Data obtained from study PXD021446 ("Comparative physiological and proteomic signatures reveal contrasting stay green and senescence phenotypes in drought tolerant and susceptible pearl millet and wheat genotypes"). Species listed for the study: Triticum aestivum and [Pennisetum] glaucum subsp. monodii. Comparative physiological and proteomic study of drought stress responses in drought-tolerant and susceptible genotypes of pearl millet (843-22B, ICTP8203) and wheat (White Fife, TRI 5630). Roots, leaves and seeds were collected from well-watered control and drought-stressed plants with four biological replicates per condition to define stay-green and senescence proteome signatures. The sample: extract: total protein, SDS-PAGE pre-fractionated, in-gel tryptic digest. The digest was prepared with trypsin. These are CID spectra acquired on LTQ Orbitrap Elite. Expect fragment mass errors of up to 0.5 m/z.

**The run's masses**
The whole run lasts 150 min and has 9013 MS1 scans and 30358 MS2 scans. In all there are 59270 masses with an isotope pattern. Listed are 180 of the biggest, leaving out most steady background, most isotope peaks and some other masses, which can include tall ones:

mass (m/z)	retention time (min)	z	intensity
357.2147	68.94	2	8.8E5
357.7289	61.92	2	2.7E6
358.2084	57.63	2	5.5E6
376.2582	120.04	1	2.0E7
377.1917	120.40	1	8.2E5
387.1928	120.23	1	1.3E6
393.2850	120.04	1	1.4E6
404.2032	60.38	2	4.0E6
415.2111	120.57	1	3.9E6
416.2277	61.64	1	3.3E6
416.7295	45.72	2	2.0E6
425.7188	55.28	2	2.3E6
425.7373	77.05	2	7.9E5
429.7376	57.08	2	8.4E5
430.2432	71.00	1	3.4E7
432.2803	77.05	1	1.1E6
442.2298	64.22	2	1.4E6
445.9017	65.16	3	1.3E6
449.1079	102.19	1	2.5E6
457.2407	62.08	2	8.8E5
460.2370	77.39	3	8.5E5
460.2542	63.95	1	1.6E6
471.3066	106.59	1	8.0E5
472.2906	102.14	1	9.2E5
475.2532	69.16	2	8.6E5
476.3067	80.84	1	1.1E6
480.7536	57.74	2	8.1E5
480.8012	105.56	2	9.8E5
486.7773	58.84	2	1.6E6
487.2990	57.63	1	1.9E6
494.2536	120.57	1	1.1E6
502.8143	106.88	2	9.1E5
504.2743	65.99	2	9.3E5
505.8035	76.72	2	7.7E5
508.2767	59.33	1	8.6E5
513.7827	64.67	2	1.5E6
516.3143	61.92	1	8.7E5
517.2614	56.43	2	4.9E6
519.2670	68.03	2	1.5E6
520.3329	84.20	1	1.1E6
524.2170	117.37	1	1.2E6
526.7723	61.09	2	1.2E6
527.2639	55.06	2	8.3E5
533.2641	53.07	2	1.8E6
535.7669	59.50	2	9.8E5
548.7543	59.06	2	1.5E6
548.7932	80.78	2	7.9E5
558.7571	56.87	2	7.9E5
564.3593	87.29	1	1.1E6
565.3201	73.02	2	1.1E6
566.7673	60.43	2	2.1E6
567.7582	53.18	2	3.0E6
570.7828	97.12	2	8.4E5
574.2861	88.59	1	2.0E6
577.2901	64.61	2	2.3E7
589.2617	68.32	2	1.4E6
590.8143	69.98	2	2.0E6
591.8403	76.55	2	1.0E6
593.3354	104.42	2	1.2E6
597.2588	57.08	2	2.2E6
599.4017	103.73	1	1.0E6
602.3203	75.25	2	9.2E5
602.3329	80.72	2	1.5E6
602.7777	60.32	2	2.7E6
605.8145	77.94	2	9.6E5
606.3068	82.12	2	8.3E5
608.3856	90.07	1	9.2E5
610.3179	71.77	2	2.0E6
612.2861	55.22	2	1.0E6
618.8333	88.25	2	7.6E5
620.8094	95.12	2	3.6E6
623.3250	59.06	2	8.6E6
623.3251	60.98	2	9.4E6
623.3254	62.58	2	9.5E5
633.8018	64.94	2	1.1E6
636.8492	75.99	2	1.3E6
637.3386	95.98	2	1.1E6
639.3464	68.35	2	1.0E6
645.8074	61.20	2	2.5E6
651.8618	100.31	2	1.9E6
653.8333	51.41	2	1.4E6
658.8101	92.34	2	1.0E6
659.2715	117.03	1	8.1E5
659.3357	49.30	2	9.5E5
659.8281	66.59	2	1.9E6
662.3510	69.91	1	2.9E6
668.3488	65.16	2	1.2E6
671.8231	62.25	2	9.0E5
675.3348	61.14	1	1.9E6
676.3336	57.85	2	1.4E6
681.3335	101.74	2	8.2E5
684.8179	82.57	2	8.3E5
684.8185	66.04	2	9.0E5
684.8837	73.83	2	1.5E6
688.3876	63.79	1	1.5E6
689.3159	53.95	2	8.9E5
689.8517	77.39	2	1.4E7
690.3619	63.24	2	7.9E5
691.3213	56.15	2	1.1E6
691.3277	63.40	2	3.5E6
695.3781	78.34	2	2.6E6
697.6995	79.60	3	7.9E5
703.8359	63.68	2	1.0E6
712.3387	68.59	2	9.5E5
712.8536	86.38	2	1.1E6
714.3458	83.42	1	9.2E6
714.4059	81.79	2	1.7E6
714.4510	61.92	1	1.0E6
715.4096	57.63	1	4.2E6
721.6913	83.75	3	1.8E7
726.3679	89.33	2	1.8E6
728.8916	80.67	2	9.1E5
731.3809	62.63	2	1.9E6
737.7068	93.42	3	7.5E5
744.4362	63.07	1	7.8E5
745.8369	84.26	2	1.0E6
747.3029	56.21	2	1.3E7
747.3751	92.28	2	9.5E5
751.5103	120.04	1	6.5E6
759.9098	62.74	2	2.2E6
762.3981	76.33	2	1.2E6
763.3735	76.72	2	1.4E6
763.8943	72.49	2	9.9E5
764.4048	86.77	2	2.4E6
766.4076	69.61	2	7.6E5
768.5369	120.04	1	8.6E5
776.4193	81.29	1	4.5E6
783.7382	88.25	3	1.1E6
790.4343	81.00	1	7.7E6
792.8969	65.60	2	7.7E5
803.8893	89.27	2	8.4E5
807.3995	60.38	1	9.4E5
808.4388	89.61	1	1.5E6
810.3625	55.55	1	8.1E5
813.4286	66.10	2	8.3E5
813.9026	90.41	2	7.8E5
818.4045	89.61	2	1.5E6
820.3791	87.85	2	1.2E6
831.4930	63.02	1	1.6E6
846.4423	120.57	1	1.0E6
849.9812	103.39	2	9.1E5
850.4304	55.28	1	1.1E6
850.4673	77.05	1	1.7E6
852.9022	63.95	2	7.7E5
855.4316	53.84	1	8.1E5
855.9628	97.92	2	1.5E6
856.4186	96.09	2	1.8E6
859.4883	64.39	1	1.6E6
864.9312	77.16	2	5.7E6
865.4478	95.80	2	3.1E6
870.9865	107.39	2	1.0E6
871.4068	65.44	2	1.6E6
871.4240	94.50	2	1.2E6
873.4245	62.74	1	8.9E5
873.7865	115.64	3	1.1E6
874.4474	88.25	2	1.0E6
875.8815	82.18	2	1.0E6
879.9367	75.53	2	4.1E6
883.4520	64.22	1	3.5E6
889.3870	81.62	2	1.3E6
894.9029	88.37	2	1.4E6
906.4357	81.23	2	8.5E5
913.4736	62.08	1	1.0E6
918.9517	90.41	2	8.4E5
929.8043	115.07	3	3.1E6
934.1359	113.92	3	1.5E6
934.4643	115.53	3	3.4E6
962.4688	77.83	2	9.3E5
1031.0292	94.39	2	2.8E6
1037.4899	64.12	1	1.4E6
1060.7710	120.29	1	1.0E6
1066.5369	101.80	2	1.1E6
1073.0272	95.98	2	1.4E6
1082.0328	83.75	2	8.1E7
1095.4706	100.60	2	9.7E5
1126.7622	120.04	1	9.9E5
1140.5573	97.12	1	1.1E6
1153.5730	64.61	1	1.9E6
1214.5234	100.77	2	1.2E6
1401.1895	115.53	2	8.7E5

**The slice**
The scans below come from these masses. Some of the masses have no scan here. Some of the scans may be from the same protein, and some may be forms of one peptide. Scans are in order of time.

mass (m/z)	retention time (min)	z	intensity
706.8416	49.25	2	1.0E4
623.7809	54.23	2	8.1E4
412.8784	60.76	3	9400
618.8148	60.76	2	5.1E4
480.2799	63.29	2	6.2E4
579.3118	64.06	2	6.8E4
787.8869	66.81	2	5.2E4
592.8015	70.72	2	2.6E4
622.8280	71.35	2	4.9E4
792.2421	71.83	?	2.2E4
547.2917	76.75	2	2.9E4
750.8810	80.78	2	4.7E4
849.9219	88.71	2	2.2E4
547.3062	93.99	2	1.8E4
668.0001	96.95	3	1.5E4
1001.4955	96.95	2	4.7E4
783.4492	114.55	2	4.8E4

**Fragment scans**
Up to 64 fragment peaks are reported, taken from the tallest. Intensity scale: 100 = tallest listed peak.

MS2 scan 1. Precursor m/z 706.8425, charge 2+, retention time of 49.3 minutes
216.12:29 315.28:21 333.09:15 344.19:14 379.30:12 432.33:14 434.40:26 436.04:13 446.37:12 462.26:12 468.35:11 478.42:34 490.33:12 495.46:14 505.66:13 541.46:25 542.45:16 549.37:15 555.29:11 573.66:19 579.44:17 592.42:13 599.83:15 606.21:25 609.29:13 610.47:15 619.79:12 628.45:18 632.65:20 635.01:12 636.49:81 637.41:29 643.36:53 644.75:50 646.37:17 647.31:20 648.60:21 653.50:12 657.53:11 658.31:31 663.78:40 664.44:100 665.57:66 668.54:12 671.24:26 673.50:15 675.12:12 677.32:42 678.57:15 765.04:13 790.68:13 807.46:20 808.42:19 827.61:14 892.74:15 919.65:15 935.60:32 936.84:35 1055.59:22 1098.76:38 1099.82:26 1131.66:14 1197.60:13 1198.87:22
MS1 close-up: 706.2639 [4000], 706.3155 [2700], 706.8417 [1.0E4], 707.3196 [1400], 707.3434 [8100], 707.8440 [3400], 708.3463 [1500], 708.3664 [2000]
Proposed peptide: SQVYQK(+43.01)SDTSAR
Probability correct: 0.90
Explained peaks: 216.12 [b2], 315.28 [b3], 333.09 [y3], 434.40 [y4], 468.35 [y8(2+)], 478.42 [b4], 549.37 [y5], 636.49 [y6], 637.41 [y6 iso1], 663.78 [y11(2+)], 807.46 [y7], 935.60 [y8], 1098.76 [y9], 1099.82 [y9 iso1], 1197.60 [y10]

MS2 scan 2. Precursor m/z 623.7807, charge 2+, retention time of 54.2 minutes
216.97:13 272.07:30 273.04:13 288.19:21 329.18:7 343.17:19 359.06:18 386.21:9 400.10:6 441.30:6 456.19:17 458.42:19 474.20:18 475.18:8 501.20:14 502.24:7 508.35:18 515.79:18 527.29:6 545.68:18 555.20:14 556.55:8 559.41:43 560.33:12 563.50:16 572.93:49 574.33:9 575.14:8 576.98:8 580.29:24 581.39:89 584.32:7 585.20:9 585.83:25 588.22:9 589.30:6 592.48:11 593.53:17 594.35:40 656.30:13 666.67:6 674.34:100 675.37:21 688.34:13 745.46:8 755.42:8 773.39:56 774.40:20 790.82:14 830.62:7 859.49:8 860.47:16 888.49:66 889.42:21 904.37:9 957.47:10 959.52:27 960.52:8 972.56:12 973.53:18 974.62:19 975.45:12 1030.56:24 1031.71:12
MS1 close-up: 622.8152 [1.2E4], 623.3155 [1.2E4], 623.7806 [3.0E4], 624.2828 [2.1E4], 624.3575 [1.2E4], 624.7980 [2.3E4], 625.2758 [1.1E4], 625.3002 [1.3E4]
Proposed peptide: TDAADVDTDAPR
Probability correct: 0.99
Explained peaks: 216.97 [b2], 272.07 [y2], 288.19 [b3], 343.17 [y3], 359.06 [b4], 441.30 [y4-17], 456.19 [b5-18], 458.42 [y4], 474.20 [b5], 475.18 [b5 iso1], 515.79 [y10(2+)], 555.20 [b6-18], 559.41 [y5], 560.33 [y5 iso1], 656.30 [y6-18], 674.34 [y6], 675.37 [y6 iso1], 688.34 [b7], 755.42 [y7-18], 773.39 [y7], 774.40 [y7 iso1], 888.49 [y8], 889.42 [y8 iso1], 904.37 [b9], 957.47 [b10-18], 959.52 [y9], 960.52 [y9 iso1], 1030.56 [y10], 1031.71 [y10 iso1]

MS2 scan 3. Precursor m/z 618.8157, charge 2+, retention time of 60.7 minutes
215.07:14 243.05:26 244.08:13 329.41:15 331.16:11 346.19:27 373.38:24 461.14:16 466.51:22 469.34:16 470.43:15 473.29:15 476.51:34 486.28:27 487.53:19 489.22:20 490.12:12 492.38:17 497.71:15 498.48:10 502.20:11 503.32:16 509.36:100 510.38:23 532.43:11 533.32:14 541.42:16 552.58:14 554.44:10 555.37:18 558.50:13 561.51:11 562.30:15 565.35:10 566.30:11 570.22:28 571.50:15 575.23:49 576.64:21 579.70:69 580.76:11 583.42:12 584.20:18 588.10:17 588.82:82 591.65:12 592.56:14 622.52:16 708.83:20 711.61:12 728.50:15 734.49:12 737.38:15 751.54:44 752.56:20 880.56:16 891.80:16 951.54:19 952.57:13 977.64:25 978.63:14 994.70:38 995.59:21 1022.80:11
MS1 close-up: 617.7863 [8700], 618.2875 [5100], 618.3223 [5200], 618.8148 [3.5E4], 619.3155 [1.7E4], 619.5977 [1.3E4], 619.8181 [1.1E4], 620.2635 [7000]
Proposed peptide: LENEELYK(+43.01)R
Probability correct: 0.90
Explained peaks: 215.07 [a2], 243.05 [b2], 346.19 [y2], 469.34 [b4-17], 486.28 [b4], 509.36 [y3], 510.38 [y3 iso1], 622.52 [y4], 728.50 [b6], 751.54 [y5], 752.56 [y5 iso1], 880.56 [y6], 994.70 [y7], 995.59 [y7 iso1]

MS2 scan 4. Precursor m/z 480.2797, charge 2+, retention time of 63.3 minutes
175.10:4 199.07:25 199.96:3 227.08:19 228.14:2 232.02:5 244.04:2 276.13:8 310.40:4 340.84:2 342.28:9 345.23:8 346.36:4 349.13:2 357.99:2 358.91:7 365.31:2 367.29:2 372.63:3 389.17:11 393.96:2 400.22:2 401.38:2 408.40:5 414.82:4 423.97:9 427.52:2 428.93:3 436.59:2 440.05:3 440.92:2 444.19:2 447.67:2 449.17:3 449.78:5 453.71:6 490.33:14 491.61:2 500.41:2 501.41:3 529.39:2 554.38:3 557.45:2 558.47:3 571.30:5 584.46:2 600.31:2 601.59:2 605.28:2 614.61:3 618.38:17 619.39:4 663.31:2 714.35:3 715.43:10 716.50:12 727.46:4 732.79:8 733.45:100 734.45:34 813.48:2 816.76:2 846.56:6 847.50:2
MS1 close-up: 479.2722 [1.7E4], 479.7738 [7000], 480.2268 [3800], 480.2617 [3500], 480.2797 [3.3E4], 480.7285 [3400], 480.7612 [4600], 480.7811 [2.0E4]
Proposed peptide: LLDQTLTR
Probability correct: 0.99
Explained peaks: 175.10 [y1], 199.07 [a2], 227.08 [b2], 276.13 [y2], 342.28 [b3], 389.17 [y3], 423.97 [y7(2+)], 490.33 [y4], 554.38 [b5-17], 571.30 [b5], 600.31 [y5-18], 618.38 [y5], 619.39 [y5 iso1], 715.43 [y6-18], 716.50 [y6-17], 733.45 [y6], 734.45 [y6 iso1], 846.56 [y7], 847.50 [y7 iso1]

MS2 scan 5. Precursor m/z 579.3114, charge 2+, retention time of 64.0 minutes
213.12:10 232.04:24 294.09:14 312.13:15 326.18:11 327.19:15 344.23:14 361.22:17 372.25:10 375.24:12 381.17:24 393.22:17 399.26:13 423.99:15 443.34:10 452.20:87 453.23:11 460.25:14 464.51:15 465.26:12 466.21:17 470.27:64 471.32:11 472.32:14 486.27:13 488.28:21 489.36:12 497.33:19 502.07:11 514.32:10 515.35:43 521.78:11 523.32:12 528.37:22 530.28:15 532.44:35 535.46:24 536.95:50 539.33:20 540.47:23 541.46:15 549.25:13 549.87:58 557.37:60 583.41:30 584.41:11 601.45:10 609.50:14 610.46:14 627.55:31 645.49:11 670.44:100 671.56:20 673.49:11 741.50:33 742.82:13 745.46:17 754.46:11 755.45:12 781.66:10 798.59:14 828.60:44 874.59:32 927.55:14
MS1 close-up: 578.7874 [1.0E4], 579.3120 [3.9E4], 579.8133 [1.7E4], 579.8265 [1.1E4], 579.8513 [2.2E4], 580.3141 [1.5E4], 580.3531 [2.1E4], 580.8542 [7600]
Proposed peptide: ETVSALPVEGR
Probability correct: 0.99
Explained peaks: 213.12 [b2-18], 312.13 [b3-18], 344.23 [y3-17], 361.22 [y3], 399.26 [b4-18], 460.25 [y4], 464.51 [y9(2+)], 470.27 [b5-18], 471.32 [b5-18 iso1], 488.28 [b5], 539.33 [y5-18], 557.37 [y5], 601.45 [b6], 670.44 [y6], 671.56 [y6 iso1], 741.50 [y7], 828.60 [y8], 927.55 [y9]

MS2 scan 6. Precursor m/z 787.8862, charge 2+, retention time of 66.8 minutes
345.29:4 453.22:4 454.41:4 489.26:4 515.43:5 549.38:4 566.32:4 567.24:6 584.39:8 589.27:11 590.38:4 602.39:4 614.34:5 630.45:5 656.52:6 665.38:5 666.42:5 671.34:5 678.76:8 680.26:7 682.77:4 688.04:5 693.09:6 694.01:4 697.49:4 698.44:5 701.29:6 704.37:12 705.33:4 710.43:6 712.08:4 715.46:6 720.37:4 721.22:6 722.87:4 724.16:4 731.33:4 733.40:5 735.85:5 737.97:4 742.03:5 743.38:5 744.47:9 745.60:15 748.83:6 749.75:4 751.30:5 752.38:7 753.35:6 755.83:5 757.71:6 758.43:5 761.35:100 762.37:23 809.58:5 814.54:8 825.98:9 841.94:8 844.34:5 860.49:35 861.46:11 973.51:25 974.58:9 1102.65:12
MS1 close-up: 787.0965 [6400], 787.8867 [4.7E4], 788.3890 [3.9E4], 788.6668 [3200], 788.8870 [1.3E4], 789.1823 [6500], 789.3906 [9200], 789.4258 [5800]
Proposed peptide: LSSGQELVGDEDVAR
Probability correct: 0.99
Explained peaks: 584.39 [b6-18], 589.27 [y5], 590.38 [y5 iso1], 602.39 [b6], 697.49 [b7-18], 698.44 [b7-17], 704.37 [y6], 705.33 [y6 iso1], 715.46 [b7], 743.38 [y7-18], 744.47 [y7-17], 761.35 [y7], 762.37 [y7 iso1], 814.54 [b8], 860.49 [y8], 861.46 [y8 iso1], 973.51 [y9], 974.58 [y9 iso1], 1102.65 [y10]

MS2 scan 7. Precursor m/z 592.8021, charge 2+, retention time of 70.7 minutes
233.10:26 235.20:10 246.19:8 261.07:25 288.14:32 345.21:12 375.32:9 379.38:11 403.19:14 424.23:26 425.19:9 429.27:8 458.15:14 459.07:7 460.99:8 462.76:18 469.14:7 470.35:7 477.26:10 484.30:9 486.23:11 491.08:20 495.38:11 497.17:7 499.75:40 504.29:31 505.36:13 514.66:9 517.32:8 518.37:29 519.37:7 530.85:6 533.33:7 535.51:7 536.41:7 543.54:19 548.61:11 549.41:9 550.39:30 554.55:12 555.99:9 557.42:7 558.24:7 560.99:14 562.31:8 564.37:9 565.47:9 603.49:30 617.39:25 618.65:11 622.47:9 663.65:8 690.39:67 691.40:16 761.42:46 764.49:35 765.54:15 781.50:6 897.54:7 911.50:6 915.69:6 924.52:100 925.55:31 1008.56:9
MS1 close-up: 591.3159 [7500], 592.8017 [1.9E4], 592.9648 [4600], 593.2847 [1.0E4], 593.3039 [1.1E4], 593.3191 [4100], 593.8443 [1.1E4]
Proposed peptide: LFYASVEEAR
Probability correct: 0.99
Explained peaks: 246.19 [y2], 261.07 [b2], 375.32 [y3], 424.23 [b3], 425.19 [b3 iso1], 462.76 [y8(2+)], 477.26 [b4-18], 486.23 [y4-18], 495.38 [b4], 504.29 [y4], 505.36 [y4 iso1], 564.37 [b5-18], 603.49 [y5], 690.39 [y6], 691.40 [y6 iso1], 761.42 [y7], 911.50 [a8], 924.52 [y8], 925.55 [y8 iso1]

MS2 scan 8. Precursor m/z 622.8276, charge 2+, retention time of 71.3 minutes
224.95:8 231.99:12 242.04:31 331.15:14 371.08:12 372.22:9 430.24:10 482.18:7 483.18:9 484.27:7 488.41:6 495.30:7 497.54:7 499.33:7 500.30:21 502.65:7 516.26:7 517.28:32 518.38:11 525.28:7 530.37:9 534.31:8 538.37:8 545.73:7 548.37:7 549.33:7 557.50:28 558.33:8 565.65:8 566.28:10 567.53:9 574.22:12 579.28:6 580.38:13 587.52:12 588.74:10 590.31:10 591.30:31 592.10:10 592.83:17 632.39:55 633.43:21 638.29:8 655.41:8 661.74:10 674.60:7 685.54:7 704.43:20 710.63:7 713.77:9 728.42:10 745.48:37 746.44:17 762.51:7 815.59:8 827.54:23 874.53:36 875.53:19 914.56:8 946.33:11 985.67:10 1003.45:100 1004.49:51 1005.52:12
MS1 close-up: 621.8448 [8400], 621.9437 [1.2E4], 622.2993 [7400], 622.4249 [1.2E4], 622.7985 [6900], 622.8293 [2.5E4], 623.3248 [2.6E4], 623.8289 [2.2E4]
Proposed peptide: LQEELDSVVGR
Probability correct: 0.99
Explained peaks: 224.95 [b2-17], 231.99 [y2], 242.04 [b2], 331.15 [y3], 371.08 [b3], 430.24 [y4], 482.18 [b4-18], 483.18 [b4-17], 499.33 [y5-18], 500.30 [b4], 517.28 [y5], 518.38 [y5 iso1], 566.28 [y10(2+)], 632.39 [y6], 633.43 [y6 iso1], 728.42 [b6 or y7-17], 745.48 [y7], 746.44 [y7 iso1], 815.59 [b7], 874.53 [y8], 875.53 [y8 iso1], 914.56 [b8], 1003.45 [y9], 1004.49 [y9 iso1]

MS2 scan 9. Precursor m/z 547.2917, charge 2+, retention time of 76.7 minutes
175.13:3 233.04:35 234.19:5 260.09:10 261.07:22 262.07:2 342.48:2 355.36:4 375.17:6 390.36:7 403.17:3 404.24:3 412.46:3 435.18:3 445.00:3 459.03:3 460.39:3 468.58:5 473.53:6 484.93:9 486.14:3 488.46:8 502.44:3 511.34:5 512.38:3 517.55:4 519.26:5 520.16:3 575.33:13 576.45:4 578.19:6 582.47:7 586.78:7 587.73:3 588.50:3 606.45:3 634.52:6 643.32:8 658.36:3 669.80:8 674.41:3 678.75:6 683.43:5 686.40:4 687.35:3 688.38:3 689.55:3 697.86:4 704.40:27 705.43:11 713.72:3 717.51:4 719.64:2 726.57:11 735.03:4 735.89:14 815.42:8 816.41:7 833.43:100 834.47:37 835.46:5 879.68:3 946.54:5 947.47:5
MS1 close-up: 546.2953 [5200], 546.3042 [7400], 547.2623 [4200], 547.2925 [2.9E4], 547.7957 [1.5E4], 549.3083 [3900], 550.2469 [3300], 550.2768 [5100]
Proposed peptide: FLEESIDIK
Probability correct: 0.99
Explained peaks: 233.04 [a2], 260.09 [y2], 261.07 [b2], 375.17 [y3], 488.46 [y4], 519.26 [b4], 575.33 [y5], 576.45 [y5 iso1], 686.40 [y6-18], 704.40 [y6], 705.43 [y6 iso1], 815.42 [y7-18], 833.43 [y7], 946.54 [y8], 947.47 [b8]

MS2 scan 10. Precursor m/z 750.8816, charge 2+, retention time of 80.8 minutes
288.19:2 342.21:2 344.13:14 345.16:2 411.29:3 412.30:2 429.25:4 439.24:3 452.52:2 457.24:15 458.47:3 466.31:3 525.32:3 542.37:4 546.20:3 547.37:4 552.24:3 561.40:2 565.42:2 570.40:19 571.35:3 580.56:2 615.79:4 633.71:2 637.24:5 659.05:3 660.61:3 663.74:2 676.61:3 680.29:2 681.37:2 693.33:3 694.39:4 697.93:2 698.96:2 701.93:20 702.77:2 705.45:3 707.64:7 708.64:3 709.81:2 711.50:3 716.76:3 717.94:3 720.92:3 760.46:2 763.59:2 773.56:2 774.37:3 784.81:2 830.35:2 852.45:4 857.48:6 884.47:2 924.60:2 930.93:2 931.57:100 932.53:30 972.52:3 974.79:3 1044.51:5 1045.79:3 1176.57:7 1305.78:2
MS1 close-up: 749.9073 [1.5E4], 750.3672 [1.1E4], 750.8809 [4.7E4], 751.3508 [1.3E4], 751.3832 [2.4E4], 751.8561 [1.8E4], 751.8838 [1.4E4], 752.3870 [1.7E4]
Proposed peptide: IDDLLPASDDAISR
Probability correct: 0.99
Explained peaks: 344.13 [b3], 439.24 [b4-18], 457.24 [b4], 466.31 [y9(2+)], 542.37 [a5], 552.24 [b5-18], 561.40 [y5], 570.40 [b5], 571.35 [b5 iso1], 694.39 [y13(2+)], 931.57 [y9], 932.53 [y9 iso1], 1044.51 [y10]

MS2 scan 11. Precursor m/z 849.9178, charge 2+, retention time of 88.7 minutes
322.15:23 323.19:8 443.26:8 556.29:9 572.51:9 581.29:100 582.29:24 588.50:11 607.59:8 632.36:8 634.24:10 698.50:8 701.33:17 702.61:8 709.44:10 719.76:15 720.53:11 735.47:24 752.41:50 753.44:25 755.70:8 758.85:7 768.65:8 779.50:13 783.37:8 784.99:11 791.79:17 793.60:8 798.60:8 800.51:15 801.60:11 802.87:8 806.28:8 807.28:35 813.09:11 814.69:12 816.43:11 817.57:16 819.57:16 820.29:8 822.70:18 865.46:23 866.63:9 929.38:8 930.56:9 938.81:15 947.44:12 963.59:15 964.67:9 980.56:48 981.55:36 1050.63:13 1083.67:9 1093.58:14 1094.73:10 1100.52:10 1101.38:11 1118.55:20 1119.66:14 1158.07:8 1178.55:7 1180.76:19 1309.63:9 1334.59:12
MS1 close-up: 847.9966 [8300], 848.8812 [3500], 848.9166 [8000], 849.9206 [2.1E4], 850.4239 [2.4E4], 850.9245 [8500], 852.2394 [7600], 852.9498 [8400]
Compared with scan 9, this peptide measures about 605.25 Da heavier. The peaks in common include that scan's b8. Moved by the same mass: scan 9's y2 to 865.46 (y7 here), y3 to 980.56 (y8 here), y4 to 1093.58 (y9 here), y5 to 1180.76 (y10 here), y6 to 1309.63 (y11 here).
Proposed peptide: FLEESIDIK(+43.01)GSDFR
Probability correct: 0.90
Explained peaks: 322.15 [y2], 581.29 [y5], 582.29 [y5 iso1], 701.33 [b6-18], 752.41 [y6], 753.44 [y6 iso1], 816.43 [b7-18], 865.46 [y7], 866.63 [y7 iso1], 947.44 [b8], 980.56 [y8], 981.55 [y8 iso1], 1093.58 [y9], 1094.73 [y9 iso1], 1100.52 [b9-18], 1118.55 [b9], 1119.66 [b9 iso1], 1180.76 [y10], 1309.63 [y11]

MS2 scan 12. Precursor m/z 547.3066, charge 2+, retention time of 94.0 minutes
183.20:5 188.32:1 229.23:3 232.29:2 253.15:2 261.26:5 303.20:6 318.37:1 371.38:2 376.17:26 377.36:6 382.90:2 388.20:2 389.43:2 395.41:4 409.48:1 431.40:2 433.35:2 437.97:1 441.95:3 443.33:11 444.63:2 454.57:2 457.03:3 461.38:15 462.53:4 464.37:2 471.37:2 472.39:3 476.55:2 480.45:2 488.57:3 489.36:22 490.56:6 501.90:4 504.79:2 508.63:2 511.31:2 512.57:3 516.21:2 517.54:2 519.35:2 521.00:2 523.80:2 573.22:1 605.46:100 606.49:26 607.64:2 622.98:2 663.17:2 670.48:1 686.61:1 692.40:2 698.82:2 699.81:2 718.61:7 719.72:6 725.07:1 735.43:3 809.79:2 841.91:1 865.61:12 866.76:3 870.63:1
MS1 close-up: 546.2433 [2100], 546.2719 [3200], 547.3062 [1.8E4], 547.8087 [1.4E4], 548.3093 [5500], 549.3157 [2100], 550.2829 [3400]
Proposed peptide: LDFLPLYGR
Probability correct: 0.99
Explained peaks: 229.23 [b2], 232.29 [y2], 376.17 [b3], 395.41 [y3], 433.35 [y7(2+)], 461.38 [a4], 489.36 [b4], 490.56 [b4 iso1], 605.46 [y5], 606.49 [y5 iso1], 718.61 [y6], 865.61 [y7], 866.76 [y7 iso1]

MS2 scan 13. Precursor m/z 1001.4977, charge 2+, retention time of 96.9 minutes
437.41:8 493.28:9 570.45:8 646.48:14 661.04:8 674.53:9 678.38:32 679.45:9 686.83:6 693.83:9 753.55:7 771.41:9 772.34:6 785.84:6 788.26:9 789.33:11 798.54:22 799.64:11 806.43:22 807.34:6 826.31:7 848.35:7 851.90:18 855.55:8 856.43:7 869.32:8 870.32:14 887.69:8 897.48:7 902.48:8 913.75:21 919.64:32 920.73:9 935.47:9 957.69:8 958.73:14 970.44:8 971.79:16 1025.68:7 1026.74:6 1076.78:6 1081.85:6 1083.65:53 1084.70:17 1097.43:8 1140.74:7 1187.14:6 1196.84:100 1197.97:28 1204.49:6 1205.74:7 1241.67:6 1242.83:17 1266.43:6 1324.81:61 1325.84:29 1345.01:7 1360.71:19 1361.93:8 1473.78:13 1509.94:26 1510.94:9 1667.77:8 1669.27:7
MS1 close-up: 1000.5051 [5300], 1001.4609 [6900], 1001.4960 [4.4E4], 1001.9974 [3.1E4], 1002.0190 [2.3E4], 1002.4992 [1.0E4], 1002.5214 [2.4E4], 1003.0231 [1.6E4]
Proposed peptide: DIATQIRDGLLQGQSASDN
Probability correct: 0.99
Explained peaks: 493.28 [y5], 678.38 [y7], 679.45 [y7 iso1], 789.33 [y8-17], 798.54 [b7], 799.64 [b7 iso1], 806.43 [y8], 807.34 [y8 iso1], 851.90 [y16(2+)], 887.69 [y17(2+)], 902.48 [y9-17], 913.75 [b8], 919.64 [y9], 920.73 [y9 iso1], 970.44 [b9], 1083.65 [b10], 1084.70 [b10 iso1], 1196.84 [b11], 1197.97 [b11 iso1], 1204.49 [y12], 1324.81 [b12], 1325.84 [b12 iso1], 1360.71 [y13], 1473.78 [y14], 1509.94 [b14], 1510.94 [b14 iso1]

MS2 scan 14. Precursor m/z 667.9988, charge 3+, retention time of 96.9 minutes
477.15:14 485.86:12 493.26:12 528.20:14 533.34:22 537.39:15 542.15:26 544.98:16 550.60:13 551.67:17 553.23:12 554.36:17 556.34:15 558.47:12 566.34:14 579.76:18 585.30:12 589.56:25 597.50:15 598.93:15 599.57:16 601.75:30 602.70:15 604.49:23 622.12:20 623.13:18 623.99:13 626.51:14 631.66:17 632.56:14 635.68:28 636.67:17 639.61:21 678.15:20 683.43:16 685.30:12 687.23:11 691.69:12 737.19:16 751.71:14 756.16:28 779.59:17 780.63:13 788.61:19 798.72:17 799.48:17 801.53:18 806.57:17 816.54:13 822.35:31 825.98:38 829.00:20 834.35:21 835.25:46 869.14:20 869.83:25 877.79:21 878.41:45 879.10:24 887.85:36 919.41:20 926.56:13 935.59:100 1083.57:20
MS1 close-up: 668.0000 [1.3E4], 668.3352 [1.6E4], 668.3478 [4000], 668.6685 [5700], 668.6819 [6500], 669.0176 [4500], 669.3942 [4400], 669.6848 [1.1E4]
Same neutral mass as scan 13, in a different charge state and at about the same time. Shared peaks include that scan's b10, y5, y7, y9 and y17(2+).
Proposed peptide: DIATQIRDGLLQGQSASDN
Probability correct: 0.99
Explained peaks: 485.86 [b9(2+)], 493.26 [y5], 598.93 [b11(2+)], 678.15 [y7], 691.69 [b13(2+)], 801.53 [y15(2+)], 834.35 [b16(2+)], 878.41 [b17(2+)], 887.85 [y17(2+)], 919.41 [y9], 935.59 [b18(2+)], 1083.57 [b10]

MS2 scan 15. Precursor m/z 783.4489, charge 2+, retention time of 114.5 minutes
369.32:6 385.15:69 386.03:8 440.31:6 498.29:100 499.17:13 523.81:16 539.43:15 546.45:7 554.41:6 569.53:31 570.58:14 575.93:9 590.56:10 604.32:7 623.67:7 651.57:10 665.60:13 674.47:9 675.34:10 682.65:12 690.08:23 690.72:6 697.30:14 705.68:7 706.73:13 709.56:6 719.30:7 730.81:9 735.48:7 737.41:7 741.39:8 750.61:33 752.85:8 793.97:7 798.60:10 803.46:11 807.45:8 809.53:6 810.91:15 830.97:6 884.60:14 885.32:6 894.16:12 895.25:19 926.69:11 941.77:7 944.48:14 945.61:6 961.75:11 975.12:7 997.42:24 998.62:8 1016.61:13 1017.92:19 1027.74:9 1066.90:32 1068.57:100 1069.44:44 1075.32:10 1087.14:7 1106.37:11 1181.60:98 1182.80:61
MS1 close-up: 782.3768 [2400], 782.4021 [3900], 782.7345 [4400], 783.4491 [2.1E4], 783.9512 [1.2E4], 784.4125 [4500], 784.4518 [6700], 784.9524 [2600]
Proposed peptide: (+42.01)-AAALAVTDELALPLR
Probability correct: 0.99
Explained peaks: 369.32 [b4], 385.15 [y3], 386.03 [y3 iso1], 440.31 [b5], 498.29 [y4], 499.17 [y4 iso1], 539.43 [b6], 569.53 [y5], 570.58 [y5 iso1], 682.65 [y6 or y13-18(2+)], 737.41 [b8-18], 884.60 [b9], 926.69 [y8], 997.42 [b10], 1027.74 [y9], 1068.57 [b11], 1069.44 [b11 iso1], 1181.60 [b12], 1182.80 [b12 iso1]

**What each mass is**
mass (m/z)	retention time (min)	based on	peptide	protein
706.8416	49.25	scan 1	SQVYQK(+43.01)SDTSAR	Nudix hydrolase domain-containing protein (A0A3B6PSA3)
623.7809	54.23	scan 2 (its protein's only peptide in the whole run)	TDAADVDTDAPR	Glycosyltransferase (A0A9R1FT37) (rests on one peptide)
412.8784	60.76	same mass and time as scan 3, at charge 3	LENEELYK(+43.01)R	Cytochrome P450 (A0A9R1IXS3)
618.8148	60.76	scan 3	LENEELYK(+43.01)R	Cytochrome P450 (A0A9R1IXS3)
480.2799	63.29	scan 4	LLDQTLTR	Nucleoporin Nup133/Nup155-like N-terminal domain-containing protein (A0A9R1K5J2)
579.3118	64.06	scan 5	ETVSALPVEGR	Nucleoporin Nup133/Nup155-like N-terminal domain-containing protein (A0A9R1K5J2)
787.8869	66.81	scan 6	LSSGQELVGDEDVAR	Nucleoporin Nup133/Nup155-like N-terminal domain-containing protein (A0A9R1K5J2)
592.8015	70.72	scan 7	LFYASVEEAR	Uncharacterized protein (A0A9R1MAR4)
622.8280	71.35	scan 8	LQEELDSVVGR	Cytochrome P450 (A0A9R1IXS3)
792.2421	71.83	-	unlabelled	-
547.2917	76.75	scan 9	FLEESIDIK	Cytochrome P450 (A0A9R1IXS3)
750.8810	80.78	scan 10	IDDLLPASDDAISR	Nudix hydrolase domain-containing protein (A0A3B6PSA3)
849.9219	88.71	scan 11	FLEESIDIK(+43.01)GSDFR	Cytochrome P450 (A0A9R1IXS3)
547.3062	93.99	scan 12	LDFLPLYGR	Uncharacterized protein (A0A9R1MAR4)
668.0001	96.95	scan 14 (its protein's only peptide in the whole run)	DIATQIRDGLLQGQSASDN	Band 7 domain-containing protein (A0A9R1HX79) (rests on one peptide)
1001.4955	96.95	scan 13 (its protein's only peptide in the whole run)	DIATQIRDGLLQGQSASDN	Band 7 domain-containing protein (A0A9R1HX79) (rests on one peptide)
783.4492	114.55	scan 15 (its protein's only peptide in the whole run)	(+42.01)-AAALAVTDELALPLR	Anamorsin homolog (A0A9R1JCY3) (rests on one peptide)

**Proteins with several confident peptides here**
- Scans 1 and 10: 2 peptides of Nudix hydrolase domain-containing protein (LOC123139413, A0A3B6PSA3, Triticum aestivum). These scans cover residues 213-226 and 252-263 of its 347 residues.
- Scans 3, 8, 9 and 11: 4 peptides of Cytochrome P450 (CFC21_012846, A0A9R1IXS3, Triticum aestivum). These scans cover residues 328-338, 417-430 and 499-507 of its 512 residues.
- Scans 4, 5 and 6: 3 peptides of Nucleoporin Nup133/Nup155-like N-terminal domain-containing protein (CFC21_051431, A0A9R1K5J2, Triticum aestivum). These scans cover residues 464-474, 1280-1287 and 1329-1343 of its 1469 residues.
- Scans 7 and 12: 2 peptides of Uncharacterized protein (CFC21_104836, A0A9R1MAR4, Triticum aestivum). These scans cover residues 29-38 and 70-78 of its 356 residues.